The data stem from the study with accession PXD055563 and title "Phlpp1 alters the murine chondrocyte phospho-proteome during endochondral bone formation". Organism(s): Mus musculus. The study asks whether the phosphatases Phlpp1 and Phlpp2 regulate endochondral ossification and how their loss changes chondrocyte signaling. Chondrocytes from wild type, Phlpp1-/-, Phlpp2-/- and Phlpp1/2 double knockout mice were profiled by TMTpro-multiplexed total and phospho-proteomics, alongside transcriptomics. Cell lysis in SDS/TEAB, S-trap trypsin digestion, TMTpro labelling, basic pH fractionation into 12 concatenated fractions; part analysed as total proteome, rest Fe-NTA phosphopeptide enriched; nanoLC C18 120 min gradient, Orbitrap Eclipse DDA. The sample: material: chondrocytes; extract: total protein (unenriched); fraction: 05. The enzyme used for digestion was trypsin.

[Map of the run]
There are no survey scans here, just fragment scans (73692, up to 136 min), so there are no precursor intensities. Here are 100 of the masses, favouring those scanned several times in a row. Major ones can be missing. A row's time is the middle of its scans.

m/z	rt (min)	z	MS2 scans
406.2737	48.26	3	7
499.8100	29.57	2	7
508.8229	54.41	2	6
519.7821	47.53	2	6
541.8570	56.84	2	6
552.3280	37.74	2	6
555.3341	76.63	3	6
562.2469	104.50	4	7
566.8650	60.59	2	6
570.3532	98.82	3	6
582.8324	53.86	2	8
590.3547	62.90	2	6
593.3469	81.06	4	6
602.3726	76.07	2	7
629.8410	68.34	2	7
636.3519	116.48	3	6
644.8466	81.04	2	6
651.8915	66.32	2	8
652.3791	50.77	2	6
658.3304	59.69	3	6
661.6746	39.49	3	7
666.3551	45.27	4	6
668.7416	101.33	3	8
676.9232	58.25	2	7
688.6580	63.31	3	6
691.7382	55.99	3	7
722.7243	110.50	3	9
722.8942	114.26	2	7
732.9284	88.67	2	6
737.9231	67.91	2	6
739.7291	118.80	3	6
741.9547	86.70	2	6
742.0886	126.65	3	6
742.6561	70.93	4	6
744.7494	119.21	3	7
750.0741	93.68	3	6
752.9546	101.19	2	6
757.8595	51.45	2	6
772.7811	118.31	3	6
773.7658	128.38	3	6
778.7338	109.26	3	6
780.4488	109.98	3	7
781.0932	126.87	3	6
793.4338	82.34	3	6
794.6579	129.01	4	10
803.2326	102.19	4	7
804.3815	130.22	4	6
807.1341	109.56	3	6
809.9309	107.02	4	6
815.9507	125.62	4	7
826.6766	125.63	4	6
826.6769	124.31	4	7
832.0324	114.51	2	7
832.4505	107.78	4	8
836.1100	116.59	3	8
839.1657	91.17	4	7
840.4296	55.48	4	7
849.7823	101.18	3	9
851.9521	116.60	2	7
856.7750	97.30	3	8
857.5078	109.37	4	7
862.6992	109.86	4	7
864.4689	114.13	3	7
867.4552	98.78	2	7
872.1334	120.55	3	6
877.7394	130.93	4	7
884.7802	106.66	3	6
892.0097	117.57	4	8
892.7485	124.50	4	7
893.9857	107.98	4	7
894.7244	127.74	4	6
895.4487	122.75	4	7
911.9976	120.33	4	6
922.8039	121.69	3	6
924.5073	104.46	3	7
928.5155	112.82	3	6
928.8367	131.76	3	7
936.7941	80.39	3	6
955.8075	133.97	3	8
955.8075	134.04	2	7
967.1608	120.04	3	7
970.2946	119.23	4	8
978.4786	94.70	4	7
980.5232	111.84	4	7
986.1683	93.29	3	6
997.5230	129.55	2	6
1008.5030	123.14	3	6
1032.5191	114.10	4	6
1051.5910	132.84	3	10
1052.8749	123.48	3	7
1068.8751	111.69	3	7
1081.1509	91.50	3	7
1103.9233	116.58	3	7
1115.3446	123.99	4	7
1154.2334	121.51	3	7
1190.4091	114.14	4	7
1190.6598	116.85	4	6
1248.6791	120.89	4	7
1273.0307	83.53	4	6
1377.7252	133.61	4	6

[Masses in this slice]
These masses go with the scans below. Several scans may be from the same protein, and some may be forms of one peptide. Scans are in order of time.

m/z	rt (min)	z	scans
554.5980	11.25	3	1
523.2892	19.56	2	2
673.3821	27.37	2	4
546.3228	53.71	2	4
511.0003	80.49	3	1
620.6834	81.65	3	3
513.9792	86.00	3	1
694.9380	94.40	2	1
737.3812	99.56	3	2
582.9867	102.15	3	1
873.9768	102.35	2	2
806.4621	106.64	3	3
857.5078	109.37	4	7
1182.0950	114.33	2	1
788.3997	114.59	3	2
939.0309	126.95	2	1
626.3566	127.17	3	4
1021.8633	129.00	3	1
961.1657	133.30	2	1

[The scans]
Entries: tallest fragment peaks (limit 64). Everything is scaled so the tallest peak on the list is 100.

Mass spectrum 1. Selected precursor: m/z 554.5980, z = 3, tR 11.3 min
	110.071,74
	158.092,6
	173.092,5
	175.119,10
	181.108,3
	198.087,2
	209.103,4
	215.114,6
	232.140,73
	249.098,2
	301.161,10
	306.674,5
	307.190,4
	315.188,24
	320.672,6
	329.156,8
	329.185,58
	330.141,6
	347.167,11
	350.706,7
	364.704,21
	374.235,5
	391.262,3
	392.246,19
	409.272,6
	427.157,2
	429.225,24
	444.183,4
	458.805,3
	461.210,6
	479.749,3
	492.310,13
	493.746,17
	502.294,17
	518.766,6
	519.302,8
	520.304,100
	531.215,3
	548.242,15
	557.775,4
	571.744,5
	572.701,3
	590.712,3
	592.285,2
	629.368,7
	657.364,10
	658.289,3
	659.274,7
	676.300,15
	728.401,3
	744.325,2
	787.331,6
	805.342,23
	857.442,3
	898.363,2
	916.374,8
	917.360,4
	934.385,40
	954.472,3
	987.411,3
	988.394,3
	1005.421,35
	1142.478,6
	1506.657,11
Identified fragments:
y1 +R: 175.119
y2 +G: 232.140
y3 +N(deam): 347.167
y4 +N: 461.210
y5 +S: 548.242
y6 +Q: 676.300
y7 +E: 805.342
y8 +E: 934.385
y9 +A: 1005.421
y10 +H: 1142.478
y10²⁺: 571.744
b1 +(tmtpro)-S: 392.246
b2 +Q: 520.304
b3 +H: 657.364
b3²⁺: 329.185
b4 +A: 728.401
b4²⁺: 364.704
b5 +E: 857.442
b5²⁺: 429.225
b6²⁺ +E: 493.746
b7²⁺ +Q: 557.775
y1-NH3: 158.092
y2-NH3: 215.114
y3-H2O: 329.156
y3-NH3: 330.141
y4-NH3: 444.183
y5-NH3: 531.215
y6-H2O: 658.289
y6-NH3: 659.274
y7-H2O: 787.331
y8-H2O: 916.374
y8-NH3: 917.360
y9-H2O: 987.411
y9-NH3: 988.394
b2-H2O: 502.294
b3-NH3²⁺: 320.672
b8-H2O²⁺: 592.285
a2: 492.310
a3: 629.368
internal-HA-CO: 181.108
internal-HA: 209.103
imm H: 110.071
Peptide call: (tmtpro)-SQHAEEQSNN(deam)GR
Reliability: 99%
From: Ubiquitin carboxyl-terminal hydrolase 34 (Usp34, F6WJB7)

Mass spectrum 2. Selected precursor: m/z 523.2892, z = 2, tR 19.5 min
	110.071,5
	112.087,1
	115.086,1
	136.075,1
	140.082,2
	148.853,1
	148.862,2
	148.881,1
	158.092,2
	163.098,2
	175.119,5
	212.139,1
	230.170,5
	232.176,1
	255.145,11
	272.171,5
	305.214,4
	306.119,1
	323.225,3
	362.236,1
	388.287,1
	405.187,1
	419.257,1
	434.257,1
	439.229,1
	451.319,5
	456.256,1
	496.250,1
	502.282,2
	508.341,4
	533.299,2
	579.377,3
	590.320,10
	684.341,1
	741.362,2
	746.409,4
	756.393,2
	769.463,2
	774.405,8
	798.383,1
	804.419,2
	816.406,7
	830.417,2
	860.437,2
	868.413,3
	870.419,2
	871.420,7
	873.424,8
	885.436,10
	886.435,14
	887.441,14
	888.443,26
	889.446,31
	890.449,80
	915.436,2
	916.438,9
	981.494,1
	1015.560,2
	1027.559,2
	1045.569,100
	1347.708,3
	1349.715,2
Identified fragments:
y1 +R: 175.119
y2 +P: 272.171
y4 +PS: 456.256
y8: 684.341
b1 +(tmtpro)-G: 362.236
b2 +G: 419.257
b4 +GG: 533.299
b5 +G: 590.320
b7 +PS: 774.405
y1-NH3: 158.092
y2-NH3: 255.145
y4-NH3: 439.229
y5-NH3: 496.250
b7-H2O: 756.393
a7: 746.409
prec: 1045.569
imm R-NH3: 112.087
intact tag: 305.214
Peptide call: (tmtpro)-GGGGGPSPR
Reliability: 90%
From: Rho GTPase activating protein 23 (Arhgap23, B1AQY2)

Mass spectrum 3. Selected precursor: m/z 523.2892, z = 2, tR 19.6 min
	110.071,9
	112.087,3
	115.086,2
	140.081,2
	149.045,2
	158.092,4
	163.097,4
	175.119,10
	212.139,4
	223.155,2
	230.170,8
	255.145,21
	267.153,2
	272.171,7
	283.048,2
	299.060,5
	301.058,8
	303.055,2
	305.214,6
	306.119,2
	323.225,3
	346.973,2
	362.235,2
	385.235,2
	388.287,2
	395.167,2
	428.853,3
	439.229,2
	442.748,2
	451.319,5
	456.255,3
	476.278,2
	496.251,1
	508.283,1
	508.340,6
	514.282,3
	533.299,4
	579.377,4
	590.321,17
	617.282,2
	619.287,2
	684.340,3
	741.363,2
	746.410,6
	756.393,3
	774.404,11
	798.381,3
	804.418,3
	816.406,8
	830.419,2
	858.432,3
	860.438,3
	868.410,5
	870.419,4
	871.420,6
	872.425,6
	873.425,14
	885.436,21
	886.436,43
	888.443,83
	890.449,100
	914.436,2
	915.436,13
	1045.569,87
Same precursor as scan 2 and at about the same time. Recurring here: that scan's b1, b4, b5, b7, y1, y2, y4 and y8.
Identified fragments:
y1 +R: 175.119
y2 +P: 272.171
y4 +PS: 456.255
y8: 684.340
b1 +(tmtpro)-G: 362.235
b3 +GG: 476.278
b4 +G: 533.299
b5 +G: 590.321
b7 +PS: 774.404
y1-NH3: 158.092
y2-NH3: 255.145
y4-NH3: 439.229
y5-NH3: 496.251
b7-H2O: 756.393
a7: 746.410
prec-H2O²⁺: 514.282
prec: 1045.569
imm R-NH3: 112.087
intact tag: 305.214
Peptide call: (tmtpro)-GGGGGPSPR
Reliability: 99%
From: Rho GTPase activating protein 23 (Arhgap23, B1AQY2)

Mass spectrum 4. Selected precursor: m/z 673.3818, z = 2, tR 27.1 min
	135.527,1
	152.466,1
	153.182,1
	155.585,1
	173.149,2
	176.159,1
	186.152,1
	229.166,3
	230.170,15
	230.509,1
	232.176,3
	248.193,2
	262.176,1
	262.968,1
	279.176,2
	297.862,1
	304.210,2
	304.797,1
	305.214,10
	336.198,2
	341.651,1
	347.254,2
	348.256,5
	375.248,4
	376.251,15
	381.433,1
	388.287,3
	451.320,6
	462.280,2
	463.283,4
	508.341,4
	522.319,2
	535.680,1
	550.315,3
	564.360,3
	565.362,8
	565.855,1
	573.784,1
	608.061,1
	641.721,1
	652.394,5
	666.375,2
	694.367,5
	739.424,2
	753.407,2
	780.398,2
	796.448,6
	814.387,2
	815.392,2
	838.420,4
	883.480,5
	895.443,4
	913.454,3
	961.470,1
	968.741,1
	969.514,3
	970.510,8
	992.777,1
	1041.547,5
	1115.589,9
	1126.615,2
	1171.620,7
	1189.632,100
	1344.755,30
Identified fragments:
y1 +K(tmtpro): 451.320
y2 +G: 508.341
y3 +G: 565.362
y4 +S: 652.394
y5 +S: 739.424
y6 +G: 796.448
y7 +S: 883.480
y8 +S: 970.510
b1 +(tmtpro)-A: 376.251
b2 +S: 463.283
b3 +S: 550.315
b5 +GS: 694.367
b7 +SG: 838.420
b8 +G: 895.443
a1: 348.256
a3: 522.319
a5: 666.375
intact tag: 305.214
Peptide call: (tmtpro)-ASSGSSGGK(tmtpro)
Reliability: 99%
From: Apoptosis-inducing factor 1, mitochondrial (Aifm1, Q9Z0X1)

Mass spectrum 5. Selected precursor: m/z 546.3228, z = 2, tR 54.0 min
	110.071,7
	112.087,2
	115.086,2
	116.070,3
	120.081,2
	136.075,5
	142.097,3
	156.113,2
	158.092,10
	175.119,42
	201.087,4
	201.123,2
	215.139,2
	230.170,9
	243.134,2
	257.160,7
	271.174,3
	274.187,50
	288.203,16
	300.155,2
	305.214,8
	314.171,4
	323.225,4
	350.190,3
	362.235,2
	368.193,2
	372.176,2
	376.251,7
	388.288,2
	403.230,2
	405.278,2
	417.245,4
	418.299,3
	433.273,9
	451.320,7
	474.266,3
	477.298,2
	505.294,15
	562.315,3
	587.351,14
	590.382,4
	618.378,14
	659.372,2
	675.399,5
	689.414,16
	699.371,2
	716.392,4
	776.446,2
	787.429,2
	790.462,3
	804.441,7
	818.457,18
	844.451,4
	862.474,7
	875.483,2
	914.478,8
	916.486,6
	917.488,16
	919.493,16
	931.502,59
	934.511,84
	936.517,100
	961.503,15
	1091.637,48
Identified fragments:
y1 +R: 175.119
y2 +V: 274.187
y3 +E: 403.230
y4 +A: 474.266
y5 +L: 587.351
y6 +E: 716.392
b1 +(tmtpro)-A: 376.251
b2 +E: 505.294
b3 +L: 618.378
b4 +A: 689.414
b5 +E: 818.457
y1-NH3: 158.092
y2-NH3: 257.160
y6-NH3: 699.371
y6-NH3²⁺: 350.190
a2: 477.298
a3: 590.382
a5: 790.462
prec: 1091.637
internal-AEV: 300.155
internal-ELA: 314.171
imm R-NH3: 112.087
intact tag: 305.214
Peptide call: (tmtpro)-AELAEVR
Reliability: 99%
From: Tyrosine-protein phosphatase non-receptor type 23 (Ptpn23, Q6PB44)

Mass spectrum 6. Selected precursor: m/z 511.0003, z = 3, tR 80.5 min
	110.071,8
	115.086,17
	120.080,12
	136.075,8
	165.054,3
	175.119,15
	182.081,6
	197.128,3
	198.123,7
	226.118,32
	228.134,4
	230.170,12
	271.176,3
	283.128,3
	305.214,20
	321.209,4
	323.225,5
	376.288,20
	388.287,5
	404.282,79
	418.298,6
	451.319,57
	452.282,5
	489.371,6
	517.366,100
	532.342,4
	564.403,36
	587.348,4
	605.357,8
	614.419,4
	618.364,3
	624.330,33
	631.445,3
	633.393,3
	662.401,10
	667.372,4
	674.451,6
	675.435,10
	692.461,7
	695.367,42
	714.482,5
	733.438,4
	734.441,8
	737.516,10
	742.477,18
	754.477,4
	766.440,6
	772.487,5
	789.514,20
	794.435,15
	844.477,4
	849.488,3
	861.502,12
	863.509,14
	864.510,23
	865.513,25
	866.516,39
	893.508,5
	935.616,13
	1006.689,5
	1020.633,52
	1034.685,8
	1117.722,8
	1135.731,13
Identified fragments:
y1 +K(tmtpro): 451.319
y2 +I: 564.403
y3 +Q: 692.461
y4 +P: 789.514
b1 +(tmtpro)-V: 404.282
b2 +I: 517.366
b3 +P: 614.419
b4 +Q: 742.477
y3-H2O: 674.451
y3-NH3: 675.435
y4-NH3: 772.487
a1: 376.288
a2: 489.371
a4: 714.482
intact tag: 305.214
Peptide call: (tmtpro)-VIPQPQIK(tmtpro)
Reliability: 99%
From: Gem (Nuclear organelle) associated protein 4 (Gemin4, Q6P6L6)

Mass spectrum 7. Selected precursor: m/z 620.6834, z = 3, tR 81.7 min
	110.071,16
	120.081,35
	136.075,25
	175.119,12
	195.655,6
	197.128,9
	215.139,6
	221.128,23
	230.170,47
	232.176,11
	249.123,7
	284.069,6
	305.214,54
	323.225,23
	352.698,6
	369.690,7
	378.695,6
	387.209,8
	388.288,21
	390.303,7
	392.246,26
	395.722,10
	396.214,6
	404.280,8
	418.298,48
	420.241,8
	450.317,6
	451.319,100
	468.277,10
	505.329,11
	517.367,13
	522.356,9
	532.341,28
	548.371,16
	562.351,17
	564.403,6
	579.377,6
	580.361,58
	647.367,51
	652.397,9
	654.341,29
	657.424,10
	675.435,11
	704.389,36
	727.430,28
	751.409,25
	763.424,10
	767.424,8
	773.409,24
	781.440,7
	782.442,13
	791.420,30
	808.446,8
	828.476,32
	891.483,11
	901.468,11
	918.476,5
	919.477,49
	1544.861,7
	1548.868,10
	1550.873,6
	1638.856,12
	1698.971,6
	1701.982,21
Identified fragments:
y1 +K(tmtpro): 451.319
y2 +E: 580.361
y3 +F: 727.430
y4 +T: 828.476
b1 +(tmtpro)-L: 418.298
b2 +N: 532.341
b3 +D: 647.367
b4 +G: 704.389
b5 +S: 791.420
b6 +Q: 919.477
y2-H2O: 562.351
b5-H2O: 773.409
b6-H2O: 901.468
a1: 390.303
a5: 763.424
a6: 891.483
internal-IT-H2O: 197.128
internal-IT: 215.139
internal-TF-CO: 221.128
internal-TF: 249.123
imm F: 120.081
intact tag: 305.214
Peptide call: (tmtpro)-LNDGSQITFEK(tmtpro)
Reliability: 99%
From: Apoptosis-inducing factor 1, mitochondrial (Aifm1, Q9Z0X1)

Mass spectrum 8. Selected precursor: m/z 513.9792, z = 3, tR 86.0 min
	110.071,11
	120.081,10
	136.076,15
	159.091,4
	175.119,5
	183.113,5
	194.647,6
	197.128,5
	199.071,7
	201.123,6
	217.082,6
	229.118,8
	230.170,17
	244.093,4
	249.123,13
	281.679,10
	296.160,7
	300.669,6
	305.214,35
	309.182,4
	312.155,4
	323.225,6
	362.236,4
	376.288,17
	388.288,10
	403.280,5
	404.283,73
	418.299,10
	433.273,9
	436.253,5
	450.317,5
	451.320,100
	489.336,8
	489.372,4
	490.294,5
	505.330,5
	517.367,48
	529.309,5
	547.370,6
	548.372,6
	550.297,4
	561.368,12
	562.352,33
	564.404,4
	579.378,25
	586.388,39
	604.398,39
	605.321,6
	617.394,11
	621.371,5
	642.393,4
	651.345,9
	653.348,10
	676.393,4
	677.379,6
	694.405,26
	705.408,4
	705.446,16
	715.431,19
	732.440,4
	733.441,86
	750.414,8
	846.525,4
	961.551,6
Identified fragments:
y1 +K(tmtpro): 451.320
y2 +Q: 579.378
y3 +D: 694.405
b1 +(tmtpro)-V: 404.283
b2 +L: 517.367
b3 +S: 604.398
b4 +E: 733.441
b5 +L: 846.525
b6 +D: 961.551
y2-H2O: 561.368
y2-NH3: 562.352
y2-NH3²⁺: 281.679
y3-H2O: 676.393
y3-NH3: 677.379
b3-H2O: 586.388
b4-H2O: 715.431
a1: 376.288
a2: 489.372
a4: 705.446
internal-LS-H2O: 183.113
internal-SE-H2O: 199.071
internal-LS: 201.123
internal-SE: 217.082
internal-LD: 229.118
internal-DQ: 244.093
intact tag: 305.214
Peptide call: (tmtpro)-VLSELDQK(tmtpro)
Reliability: 99%
From: Tyrosine-protein phosphatase non-receptor type 23 (Ptpn23, Q6PB44)

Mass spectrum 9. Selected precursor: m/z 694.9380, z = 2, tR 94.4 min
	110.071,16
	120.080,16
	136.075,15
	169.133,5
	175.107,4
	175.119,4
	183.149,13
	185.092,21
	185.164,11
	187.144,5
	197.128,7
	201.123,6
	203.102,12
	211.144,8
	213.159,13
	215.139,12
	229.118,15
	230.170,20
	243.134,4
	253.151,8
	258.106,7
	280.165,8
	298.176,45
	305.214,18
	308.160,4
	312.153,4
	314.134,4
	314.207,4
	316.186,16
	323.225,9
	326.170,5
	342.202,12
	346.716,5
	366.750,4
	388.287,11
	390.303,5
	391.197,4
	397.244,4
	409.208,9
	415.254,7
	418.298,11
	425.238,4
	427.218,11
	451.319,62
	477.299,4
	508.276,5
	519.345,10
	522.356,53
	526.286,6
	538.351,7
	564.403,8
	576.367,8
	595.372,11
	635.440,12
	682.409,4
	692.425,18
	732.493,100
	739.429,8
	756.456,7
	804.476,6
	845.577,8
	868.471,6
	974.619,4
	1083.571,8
Identified fragments:
y1 +K(tmtpro): 451.319
y2 +A: 522.356
y3 +I: 635.440
y4 +P: 732.493
y5 +L: 845.577
y6 +E: 974.619
b2 +TT: 203.102
b3 +L: 316.186
b4 +V: 415.254
b2-H2O: 185.092
b3-H2O: 298.176
b4-H2O: 397.244
b5-H2O: 526.286
a2: 175.107
internal-LP-CO: 183.149
internal-LV-CO: 185.164
internal-TL-CO: 187.144
internal-TL-H2O: 197.128
internal-VE-CO: 201.123
internal-LP: 211.144
internal-LV: 213.159
internal-TL: 215.139
internal-VE: 229.118
internal-EL: 243.134
internal-TLV: 314.207
internal-LVE: 342.202
intact tag: 305.214
Peptide call: TTLVELPIAK(tmtpro)
Reliability: 99%
From: Protein SON (Son, Q9QX47)

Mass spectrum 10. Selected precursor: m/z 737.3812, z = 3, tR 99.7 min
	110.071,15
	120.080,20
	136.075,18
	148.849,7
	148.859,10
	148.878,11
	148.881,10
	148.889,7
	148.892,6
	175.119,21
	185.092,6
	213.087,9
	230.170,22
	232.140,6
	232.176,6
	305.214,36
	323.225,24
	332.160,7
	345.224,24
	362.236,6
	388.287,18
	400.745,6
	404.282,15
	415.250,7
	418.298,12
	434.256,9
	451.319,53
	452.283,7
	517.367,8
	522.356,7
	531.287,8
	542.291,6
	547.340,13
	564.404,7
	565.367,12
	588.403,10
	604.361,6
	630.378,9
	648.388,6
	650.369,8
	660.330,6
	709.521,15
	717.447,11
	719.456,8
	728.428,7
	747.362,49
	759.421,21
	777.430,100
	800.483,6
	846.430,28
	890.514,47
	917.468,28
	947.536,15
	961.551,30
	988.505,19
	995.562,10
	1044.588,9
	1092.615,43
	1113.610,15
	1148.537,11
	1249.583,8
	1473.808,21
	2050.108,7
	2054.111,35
Identified fragments:
y1 +R: 175.119
y2 +G: 232.140
y3 +I: 345.224
y5 +AD: 531.287
y6 +E: 660.330
y7 +S: 747.362
y8 +V: 846.430
y9 +A: 917.468
y10 +A: 988.505
y11 +C(cam): 1148.537
y12 +T: 1249.583
b1 +(tmtpro)-E: 434.256
b2 +I: 547.340
b3 +T: 648.388
b4 +E: 777.430
b5 +L: 890.514
b6 +A: 961.551
b3-H2O: 630.378
b4-H2O: 759.421
b7-H2O: 1044.588
intact tag: 305.214
Peptide call: (tmtpro)-EITELATC(cam)AAVSEADIGR
Reliability: 99%
From: Protein SON (Son, Q9QX47)

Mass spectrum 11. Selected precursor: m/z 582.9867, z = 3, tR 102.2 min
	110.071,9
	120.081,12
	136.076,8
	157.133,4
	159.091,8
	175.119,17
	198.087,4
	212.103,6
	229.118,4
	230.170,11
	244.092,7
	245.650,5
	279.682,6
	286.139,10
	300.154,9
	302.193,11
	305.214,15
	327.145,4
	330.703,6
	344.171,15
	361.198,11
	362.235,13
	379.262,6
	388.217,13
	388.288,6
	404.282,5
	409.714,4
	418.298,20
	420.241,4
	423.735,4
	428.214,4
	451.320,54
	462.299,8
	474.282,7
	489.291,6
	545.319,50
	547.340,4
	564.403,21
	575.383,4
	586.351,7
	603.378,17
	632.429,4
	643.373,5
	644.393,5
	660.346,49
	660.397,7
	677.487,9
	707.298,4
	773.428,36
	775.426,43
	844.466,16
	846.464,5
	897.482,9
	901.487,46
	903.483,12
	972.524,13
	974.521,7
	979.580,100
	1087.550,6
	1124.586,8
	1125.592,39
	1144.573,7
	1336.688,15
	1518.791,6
Identified fragments:
y1 +R: 175.119
y2 +W: 361.198
y3 +I: 474.282
y4 +A: 545.319
y5 +D: 660.346
y6 +L: 773.428
y7 +A: 844.466
y8 +G: 901.487
y9 +A: 972.524
y10 +D: 1087.550
y11 +G: 1144.573
b1 +(tmtpro)-G: 362.235
b3 +QL: 603.378
b4 +G: 660.397
b5 +D: 775.426
b6 +A: 846.464
b7 +G: 903.483
b8 +A: 974.521
y2-NH3: 344.171
b3-NH3: 586.351
b4-NH3: 643.373
a2: 462.299
a3: 575.383
internal-LD: 229.118
internal-GDA: 244.092
internal-LGD: 286.139
internal-ALD: 300.154
imm W: 159.091
intact tag: 305.214
Peptide call: (tmtpro)-GQLGDAGALDAIWR
Reliability: 99%
From: Tyrosine-protein phosphatase non-receptor type 23 (Ptpn23, Q6PB44)

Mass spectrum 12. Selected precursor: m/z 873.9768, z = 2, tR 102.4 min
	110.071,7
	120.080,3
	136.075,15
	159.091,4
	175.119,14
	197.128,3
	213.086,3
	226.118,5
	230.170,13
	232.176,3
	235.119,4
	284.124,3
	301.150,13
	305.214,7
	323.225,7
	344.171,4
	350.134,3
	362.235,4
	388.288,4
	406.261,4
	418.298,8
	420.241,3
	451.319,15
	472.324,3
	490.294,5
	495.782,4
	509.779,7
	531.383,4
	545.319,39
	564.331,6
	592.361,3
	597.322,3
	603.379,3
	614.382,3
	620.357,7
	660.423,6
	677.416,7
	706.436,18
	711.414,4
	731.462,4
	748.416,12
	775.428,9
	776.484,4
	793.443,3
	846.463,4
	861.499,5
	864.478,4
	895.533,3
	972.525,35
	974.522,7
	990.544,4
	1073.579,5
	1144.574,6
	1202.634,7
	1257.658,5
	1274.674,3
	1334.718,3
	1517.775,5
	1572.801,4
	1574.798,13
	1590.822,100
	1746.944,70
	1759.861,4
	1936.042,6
The same neutral mass as scan 11, at another charge and at about the same time. The peaks in common include scan 11's b3, b5, b6, b8, y1, y4, y9 and y11.
Identified fragments:
y1 +R: 175.119
y4 +AIW: 545.319
y9: 972.525
y11 +GD: 1144.574
y12 +L: 1257.658
b1 +(tmtpro)-G: 362.235
b2 +Q: 490.294
b3 +L: 603.379
b5 +GD: 775.428
b6 +A: 846.463
b8 +GA: 974.522
b10 +LD: 1202.634
y2-NH3: 344.171
prec: 1746.944
imm W: 159.091
intact tag: 305.214
Peptide call: (tmtpro)-GQLGDAGALDAIWR
Reliability: 99%
From: Tyrosine-protein phosphatase non-receptor type 23 (Ptpn23, Q6PB44)
Probable co-eluting peptide: (tmtpro)-TTGIVMDSGDGVTHTVPIYEGYALPHAILR, 4+, precursor 872.71. Ions: y4 472.324, b3 564.331, b4 677.416, y6 706.436, b5 776.484

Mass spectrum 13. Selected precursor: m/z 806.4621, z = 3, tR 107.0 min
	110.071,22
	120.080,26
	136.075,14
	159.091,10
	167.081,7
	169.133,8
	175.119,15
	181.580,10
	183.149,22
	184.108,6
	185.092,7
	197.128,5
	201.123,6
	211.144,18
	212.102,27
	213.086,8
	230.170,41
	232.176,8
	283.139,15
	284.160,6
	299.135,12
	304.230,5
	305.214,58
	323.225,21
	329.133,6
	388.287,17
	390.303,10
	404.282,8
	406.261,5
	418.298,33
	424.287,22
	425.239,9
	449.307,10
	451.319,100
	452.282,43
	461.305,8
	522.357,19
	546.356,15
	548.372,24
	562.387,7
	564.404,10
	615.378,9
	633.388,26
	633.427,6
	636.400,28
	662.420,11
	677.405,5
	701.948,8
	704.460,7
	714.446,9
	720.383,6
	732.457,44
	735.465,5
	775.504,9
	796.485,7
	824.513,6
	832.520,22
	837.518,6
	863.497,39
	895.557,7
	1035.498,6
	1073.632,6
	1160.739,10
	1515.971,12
Identified fragments:
y1 +K(tmtpro): 451.319
y2 +A: 522.357
y3 +N: 636.400
y4 +V: 735.465
y5 +P: 832.520
b1 +(tmtpro)-L: 418.298
b2 +Q: 546.356
b3 +S: 633.388
b4 +V: 732.457
b5 +M: 863.497
b7 +PL: 1073.632
b3-H2O: 615.378
b4-H2O: 714.446
a1: 390.303
a4: 704.460
internal-SPV: 284.160
internal-PNS: 299.135
internal-PLVD: 425.239
intact tag: 305.214
Peptide call: (tmtpro)-LQSVMPLVDPNSPVNAK(tmtpro)
Reliability: 99%
From: Protein furry homolog (Fry, E9Q8I9)

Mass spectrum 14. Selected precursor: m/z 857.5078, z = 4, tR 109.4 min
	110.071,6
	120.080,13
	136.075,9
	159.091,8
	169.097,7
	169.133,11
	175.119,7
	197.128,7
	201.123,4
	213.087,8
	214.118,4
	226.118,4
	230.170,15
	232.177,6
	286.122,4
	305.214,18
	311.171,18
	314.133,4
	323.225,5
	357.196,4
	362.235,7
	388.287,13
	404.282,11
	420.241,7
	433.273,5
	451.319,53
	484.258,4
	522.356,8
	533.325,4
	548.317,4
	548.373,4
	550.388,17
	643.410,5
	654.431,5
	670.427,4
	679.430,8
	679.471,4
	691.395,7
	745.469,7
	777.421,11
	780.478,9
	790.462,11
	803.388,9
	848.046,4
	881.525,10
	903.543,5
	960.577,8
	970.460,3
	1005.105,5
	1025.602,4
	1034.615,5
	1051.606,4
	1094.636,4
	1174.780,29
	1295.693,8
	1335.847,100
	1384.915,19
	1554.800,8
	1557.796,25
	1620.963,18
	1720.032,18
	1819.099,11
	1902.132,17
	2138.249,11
Identified fragments:
y1 +K(tmtpro): 451.319
y2 +A: 522.356
y7: 1051.606
b1 +(tmtpro)-G: 362.235
b2 +A: 433.273
b4 +PL: 643.410
b6 +VK(tmtpro): 1174.780
b8 +PL: 1384.915
b11²⁺ +PVN: 848.046
internal-PVN: 311.171
internal-PTD: 314.133
imm F: 120.080
intact tag: 305.214
Peptide call: (tmtpro)-GAPLVK(tmtpro)PLPVNPTDPAVTGPDIFAK(tmtpro)
Reliability: 90%
From: Tyrosine-protein phosphatase non-receptor type 23 (Ptpn23, Q6PB44)

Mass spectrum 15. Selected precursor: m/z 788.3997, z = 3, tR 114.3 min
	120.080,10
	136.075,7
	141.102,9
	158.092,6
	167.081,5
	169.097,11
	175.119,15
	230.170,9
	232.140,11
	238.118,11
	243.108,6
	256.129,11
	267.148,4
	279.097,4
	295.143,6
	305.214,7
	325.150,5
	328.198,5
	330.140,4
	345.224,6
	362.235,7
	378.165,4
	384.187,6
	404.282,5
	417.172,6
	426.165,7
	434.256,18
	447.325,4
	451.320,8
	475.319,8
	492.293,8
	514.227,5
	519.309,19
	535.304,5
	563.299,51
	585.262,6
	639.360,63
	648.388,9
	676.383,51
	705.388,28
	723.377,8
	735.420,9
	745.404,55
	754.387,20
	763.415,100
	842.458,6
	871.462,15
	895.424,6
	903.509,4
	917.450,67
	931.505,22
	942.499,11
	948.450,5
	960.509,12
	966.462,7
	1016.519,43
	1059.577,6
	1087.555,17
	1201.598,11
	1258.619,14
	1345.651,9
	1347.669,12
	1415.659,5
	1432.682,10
Identified fragments:
y1 +R: 175.119
y2 +G: 232.140
y3 +I: 345.224
y4 +F: 492.293
y5 +F: 639.360
y6 +D: 754.387
y7 +Y: 917.450
y8 +V: 1016.519
y9 +A: 1087.555
y10 +N: 1201.598
y11 +G: 1258.619
y12 +S: 1345.651
y13 +S: 1432.682
b1 +(tmtpro)-E: 434.256
b2 +E: 563.299
b3 +L: 676.383
b4 +S: 763.415
b6 +PA: 931.505
b11: 1347.669
y1-NH3: 158.092
y3-NH3: 328.198
y13-NH3: 1415.659
b4-H2O: 745.404
b5-H2O: 842.458
a2: 535.304
a3: 648.388
a4: 735.420
a6: 903.509
internal-PA-CO: 141.102
internal-PA: 169.097
internal-SPA-H2O: 238.118
internal-GNA: 243.108
internal-SPA: 256.129
internal-FF-CO: 267.148
internal-YD: 279.097
internal-FF: 295.143
internal-SGNA: 330.140
internal-VYD: 378.165
internal-YDF: 426.165
internal-PASSGN: 514.227
imm F: 120.080
imm Y: 136.075
intact tag: 305.214
Peptide call: (tmtpro)-EELSPASSGNAVYDFFIGR
Reliability: 99%
From: Delta(14)-sterol reductase LBR (Lbr, Q3U9G9)

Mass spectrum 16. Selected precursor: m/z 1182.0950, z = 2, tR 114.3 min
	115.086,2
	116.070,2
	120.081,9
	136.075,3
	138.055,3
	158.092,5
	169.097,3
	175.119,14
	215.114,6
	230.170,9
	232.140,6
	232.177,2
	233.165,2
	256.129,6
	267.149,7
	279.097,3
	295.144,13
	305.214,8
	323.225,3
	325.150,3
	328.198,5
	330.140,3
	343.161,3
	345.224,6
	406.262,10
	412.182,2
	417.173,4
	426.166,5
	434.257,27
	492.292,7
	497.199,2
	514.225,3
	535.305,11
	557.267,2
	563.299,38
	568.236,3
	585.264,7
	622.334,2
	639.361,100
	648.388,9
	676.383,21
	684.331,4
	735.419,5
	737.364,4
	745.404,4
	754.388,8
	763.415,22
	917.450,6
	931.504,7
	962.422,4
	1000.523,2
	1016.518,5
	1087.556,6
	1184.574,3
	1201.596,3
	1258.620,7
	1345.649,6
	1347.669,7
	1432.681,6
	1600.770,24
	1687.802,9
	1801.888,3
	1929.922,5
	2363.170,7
Same neutral mass as scan 15, at another charge and at about the same time. Recurring here: scan 15's y6, y7, y8, y9, y10, y11, y12 and y13.
Identified fragments:
y1 +R: 175.119
y2 +G: 232.140
y3 +I: 345.224
y4 +F: 492.292
y5 +F: 639.361
y6 +D: 754.388
y7 +Y: 917.450
y8 +V: 1016.518
y9 +A: 1087.556
y10 +N: 1201.596
y11 +G: 1258.620
y12 +S: 1345.649
y13 +S: 1432.681
y15 +PA: 1600.770
y16 +S: 1687.802
y18 +EL: 1929.922
b1 +(tmtpro)-E: 434.257
b2 +E: 563.299
b3 +L: 676.383
b4 +S: 763.415
b6 +PA: 931.504
b11: 1347.669
y1-NH3: 158.092
y2-NH3: 215.114
y3-NH3: 328.198
y5-NH3: 622.334
y6-NH3: 737.364
y10-NH3: 1184.574
b4-H2O: 745.404
b7-H2O: 1000.523
a1: 406.262
a2: 535.305
a3: 648.388
a4: 735.419
prec: 2363.170
internal-PA: 169.097
internal-SPA: 256.129
internal-FF-CO: 267.149
internal-YD: 279.097
internal-FF: 295.144
internal-SGNA: 330.140
internal-SPAS: 343.161
internal-YDF: 426.166
internal-PASSGN: 514.225
imm F: 120.081
imm Y: 136.075
intact tag: 305.214
Peptide call: (tmtpro)-EELSPASSGNAVYDFFIGR
Reliability: 99%
From: Delta(14)-sterol reductase LBR (Lbr, Q3U9G9)

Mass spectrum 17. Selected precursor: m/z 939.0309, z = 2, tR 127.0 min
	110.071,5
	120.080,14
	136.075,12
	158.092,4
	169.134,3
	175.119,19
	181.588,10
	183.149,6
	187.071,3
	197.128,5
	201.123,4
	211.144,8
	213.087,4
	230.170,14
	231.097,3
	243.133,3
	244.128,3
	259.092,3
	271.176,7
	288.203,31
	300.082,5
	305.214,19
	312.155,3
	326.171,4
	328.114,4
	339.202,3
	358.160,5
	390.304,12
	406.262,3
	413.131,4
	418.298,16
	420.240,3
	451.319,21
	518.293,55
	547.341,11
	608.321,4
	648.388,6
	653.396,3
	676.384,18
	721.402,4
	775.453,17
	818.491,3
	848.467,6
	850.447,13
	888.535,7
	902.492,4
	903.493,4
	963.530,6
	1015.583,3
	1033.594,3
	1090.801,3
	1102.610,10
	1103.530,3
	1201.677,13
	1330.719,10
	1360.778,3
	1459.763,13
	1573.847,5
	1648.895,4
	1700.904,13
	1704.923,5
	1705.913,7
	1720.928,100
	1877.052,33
Identified fragments:
y1 +R: 175.119
y2 +L: 288.203
y4 +TE: 518.293
y8: 902.492
y10 +LS: 1102.610
y11 +V: 1201.677
y12 +E: 1330.719
y13 +E: 1459.763
b1 +(tmtpro)-I: 418.298
b2 +E: 547.341
b3 +E: 676.384
b4 +V: 775.453
b5 +L: 888.535
y1-NH3: 158.092
y2-NH3: 271.176
a1: 390.304
a3: 648.388
prec: 1877.052
internal-SGV: 244.128
internal-EEV: 358.160
intact tag: 305.214
y8 M+1: 903.493
Peptide call: (tmtpro)-IEEVLSGVLDTELR
Reliability: 99%
From: Protein SON (Son, Q9QX47)

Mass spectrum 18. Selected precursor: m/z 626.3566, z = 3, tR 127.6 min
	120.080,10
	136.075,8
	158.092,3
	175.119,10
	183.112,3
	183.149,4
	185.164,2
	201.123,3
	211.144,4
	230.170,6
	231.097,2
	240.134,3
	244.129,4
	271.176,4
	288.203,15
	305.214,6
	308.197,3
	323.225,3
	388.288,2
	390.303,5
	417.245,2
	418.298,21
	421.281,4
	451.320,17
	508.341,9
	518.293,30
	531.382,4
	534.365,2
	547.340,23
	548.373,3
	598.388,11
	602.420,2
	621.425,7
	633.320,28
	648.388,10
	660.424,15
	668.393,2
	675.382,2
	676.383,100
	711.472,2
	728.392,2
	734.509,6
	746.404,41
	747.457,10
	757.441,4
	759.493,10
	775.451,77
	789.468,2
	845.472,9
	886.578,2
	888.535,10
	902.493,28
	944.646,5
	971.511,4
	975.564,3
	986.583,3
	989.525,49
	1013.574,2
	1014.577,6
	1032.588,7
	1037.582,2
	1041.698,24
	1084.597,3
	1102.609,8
Same neutral mass as scan 17, at another charge. The peaks in common include scan 17's b3, b4, b5, y1, y2, y4, y8 and y10.
Identified fragments:
y1 +R: 175.119
y2 +L: 288.203
y3 +E: 417.245
y4 +T: 518.293
y5 +D: 633.320
y6 +L: 746.404
y7 +V: 845.472
y8 +G: 902.493
y9 +S: 989.525
y10 +L: 1102.609
b1 +(tmtpro)-I: 418.298
b2 +E: 547.340
b3 +E: 676.383
b4 +V: 775.451
b5 +L: 888.535
b6 +S: 975.564
b7 +G: 1032.588
y1-NH3: 158.092
y2-NH3: 271.176
y6-H2O: 728.392
y9-H2O: 971.511
y10-H2O: 1084.597
b4-H2O: 757.441
b7-H2O: 1014.577
a1: 390.303
a3: 648.388
a4: 747.457
internal-LS-H2O: 183.112
internal-LS: 201.123
internal-TE: 231.097
internal-SGV: 244.129
intact tag: 305.214
Peptide call: (tmtpro)-IEEVLSGVLDTELR
Reliability: 99%
From: Protein SON (Son, Q9QX47)

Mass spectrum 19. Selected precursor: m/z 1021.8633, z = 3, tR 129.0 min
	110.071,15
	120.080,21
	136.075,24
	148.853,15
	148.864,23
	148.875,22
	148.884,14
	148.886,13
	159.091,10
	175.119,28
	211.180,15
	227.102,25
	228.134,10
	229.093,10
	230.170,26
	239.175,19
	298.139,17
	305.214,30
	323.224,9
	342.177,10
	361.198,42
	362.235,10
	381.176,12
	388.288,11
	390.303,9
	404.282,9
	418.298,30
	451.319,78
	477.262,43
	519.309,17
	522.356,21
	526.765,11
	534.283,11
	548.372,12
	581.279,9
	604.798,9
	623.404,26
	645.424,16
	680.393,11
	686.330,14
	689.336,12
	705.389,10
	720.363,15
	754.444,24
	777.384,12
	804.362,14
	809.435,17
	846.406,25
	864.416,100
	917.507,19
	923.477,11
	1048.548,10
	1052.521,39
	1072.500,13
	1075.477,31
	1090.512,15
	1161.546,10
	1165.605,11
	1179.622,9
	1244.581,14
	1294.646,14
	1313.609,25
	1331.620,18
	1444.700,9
Identified fragments:
y1 +K(tmtpro): 451.319
y2 +A: 522.356
y3 +T: 623.404
y4 +M: 754.444
y5 +Y: 917.507
y6 +M: 1048.548
b1 +(tmtpro)-G: 362.235
b2 +N(deam): 477.262
b3 +G: 534.283
b4 +W: 720.363
b5 +G: 777.384
b6 +S: 864.416
b8 +PE: 1090.512
b9 +A: 1161.546
b6-H2O: 846.406
b8-H2O: 1072.500
b10-H2O: 1244.581
b11-H2O: 1331.620
b12-H2O: 1444.700
internal-PE: 227.102
internal-LN: 228.134
internal-NN: 229.093
internal-PEA: 298.139
internal-LNN: 342.177
imm Y: 136.075
imm W: 159.091
intact tag: 305.214
Peptide call: (tmtpro)-GN(deam)GWGSPEATSLVLNNLMYMTAK(tmtpro)
Reliability: 99%
From: Protein furry homolog (Fry, E9Q8I9)

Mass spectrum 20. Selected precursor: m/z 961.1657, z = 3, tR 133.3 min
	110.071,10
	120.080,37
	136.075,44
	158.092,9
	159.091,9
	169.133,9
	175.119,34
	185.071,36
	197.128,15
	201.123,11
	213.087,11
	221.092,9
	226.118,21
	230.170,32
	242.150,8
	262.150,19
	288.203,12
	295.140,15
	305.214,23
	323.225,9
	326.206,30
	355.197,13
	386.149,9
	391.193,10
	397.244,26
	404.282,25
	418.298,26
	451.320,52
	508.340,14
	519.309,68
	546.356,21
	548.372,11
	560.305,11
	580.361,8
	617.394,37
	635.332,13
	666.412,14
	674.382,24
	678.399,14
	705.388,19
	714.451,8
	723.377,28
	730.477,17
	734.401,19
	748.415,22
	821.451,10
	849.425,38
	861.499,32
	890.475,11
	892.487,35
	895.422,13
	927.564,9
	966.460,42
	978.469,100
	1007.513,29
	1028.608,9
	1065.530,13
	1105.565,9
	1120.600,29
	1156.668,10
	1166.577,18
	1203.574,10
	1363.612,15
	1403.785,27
Identified fragments:
y1 +R: 175.119
y2 +S: 262.150
y3 +E: 391.193
y6 +GLL: 674.382
y7 +F: 821.451
y8 +A: 892.487
y9 +D: 1007.513
y10 +L: 1120.600
y13 +GLL: 1403.785
b3 +(tmtpro)-ENS: 635.332
b4 +V: 734.401
b5 +D: 849.425
b6 +E: 978.469
b8 +PQ: 1203.574
b9 +C(cam): 1363.612
y1-NH3: 158.092
internal-PQC(cam): 386.149
imm F: 120.080
intact tag: 305.214
Peptide call: (tmtpro)-ENSVDEPQC(cam)LGLLLDAFGLLESR selected as M+2
Reliability: 99%
From: Anaphase-promoting complex subunit 2 (Anapc2, Q8BZQ7)

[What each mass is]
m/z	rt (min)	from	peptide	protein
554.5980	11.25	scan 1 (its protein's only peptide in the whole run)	(tmtpro)-SQHAEEQSNN(deam)GR	Usp34 (rests on one peptide)
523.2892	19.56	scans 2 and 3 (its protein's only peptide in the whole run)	(tmtpro)-GGGGGPSPR	Arhgap23 (rests on one peptide)
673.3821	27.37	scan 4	(tmtpro)-ASSGSSGGK(tmtpro)	Aifm1
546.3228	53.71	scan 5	(tmtpro)-AELAEVR	Ptpn23
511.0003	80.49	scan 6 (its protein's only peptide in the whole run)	(tmtpro)-VIPQPQIK(tmtpro)	Gemin4 (rests on one peptide)
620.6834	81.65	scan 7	(tmtpro)-LNDGSQITFEK(tmtpro)	Aifm1
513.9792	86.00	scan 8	(tmtpro)-VLSELDQK(tmtpro)	Ptpn23
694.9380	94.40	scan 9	TTLVELPIAK(tmtpro)	Son
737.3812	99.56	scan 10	(tmtpro)-EITELATC(cam)AAVSEADIGR	Son
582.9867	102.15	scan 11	(tmtpro)-GQLGDAGALDAIWR	Ptpn23
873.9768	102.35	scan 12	(tmtpro)-GQLGDAGALDAIWR	Ptpn23
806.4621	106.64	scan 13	(tmtpro)-LQSVMPLVDPNSPVNAK(tmtpro)	Fry
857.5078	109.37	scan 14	(tmtpro)-GAPLVK(tmtpro)PLPVNPTDPAVTGPDIFAK(tmtpro)	Ptpn23
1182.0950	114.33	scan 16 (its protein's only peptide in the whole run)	(tmtpro)-EELSPASSGNAVYDFFIGR	Lbr (rests on one peptide)
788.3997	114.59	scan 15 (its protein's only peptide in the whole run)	(tmtpro)-EELSPASSGNAVYDFFIGR	Lbr (rests on one peptide)
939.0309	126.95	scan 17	(tmtpro)-IEEVLSGVLDTELR	Son
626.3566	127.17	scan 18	(tmtpro)-IEEVLSGVLDTELR	Son
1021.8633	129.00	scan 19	(tmtpro)-GN(deam)GWGSPEATSLVLNNLMYMTAK(tmtpro)	Fry
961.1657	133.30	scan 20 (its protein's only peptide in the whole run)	(tmtpro)-ENSVDEPQC(cam)LGLLLDAFGLLESR selected as M+2	Anapc2 (rests on one peptide)

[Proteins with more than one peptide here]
- Scans 4 and 7: 2 peptides of Apoptosis-inducing factor 1, mitochondrial (Aifm1, Q9Z0X1). These scans cover residues 54-62 and 244-254 of its 612 residues.
- Scans 5, 8, 11, 12 and 14: 4 peptides of Tyrosine-protein phosphatase non-receptor type 23 (Ptpn23, Q6PB44). These scans cover residues 335-359, 491-497, 645-652 and 1239-1252 of its 1692 residues.
- Scans 9, 10, 17 and 18: 3 peptides of Protein SON (Son, Q9QX47). These scans cover residues 65-78, 285-294 and 1603-1620 of its 2444 residues.
- Scans 13 and 19: 2 peptides of Protein furry homolog (Fry, E9Q8I9). These scans cover residues 884-900 and 1403-1425 of its 3020 residues.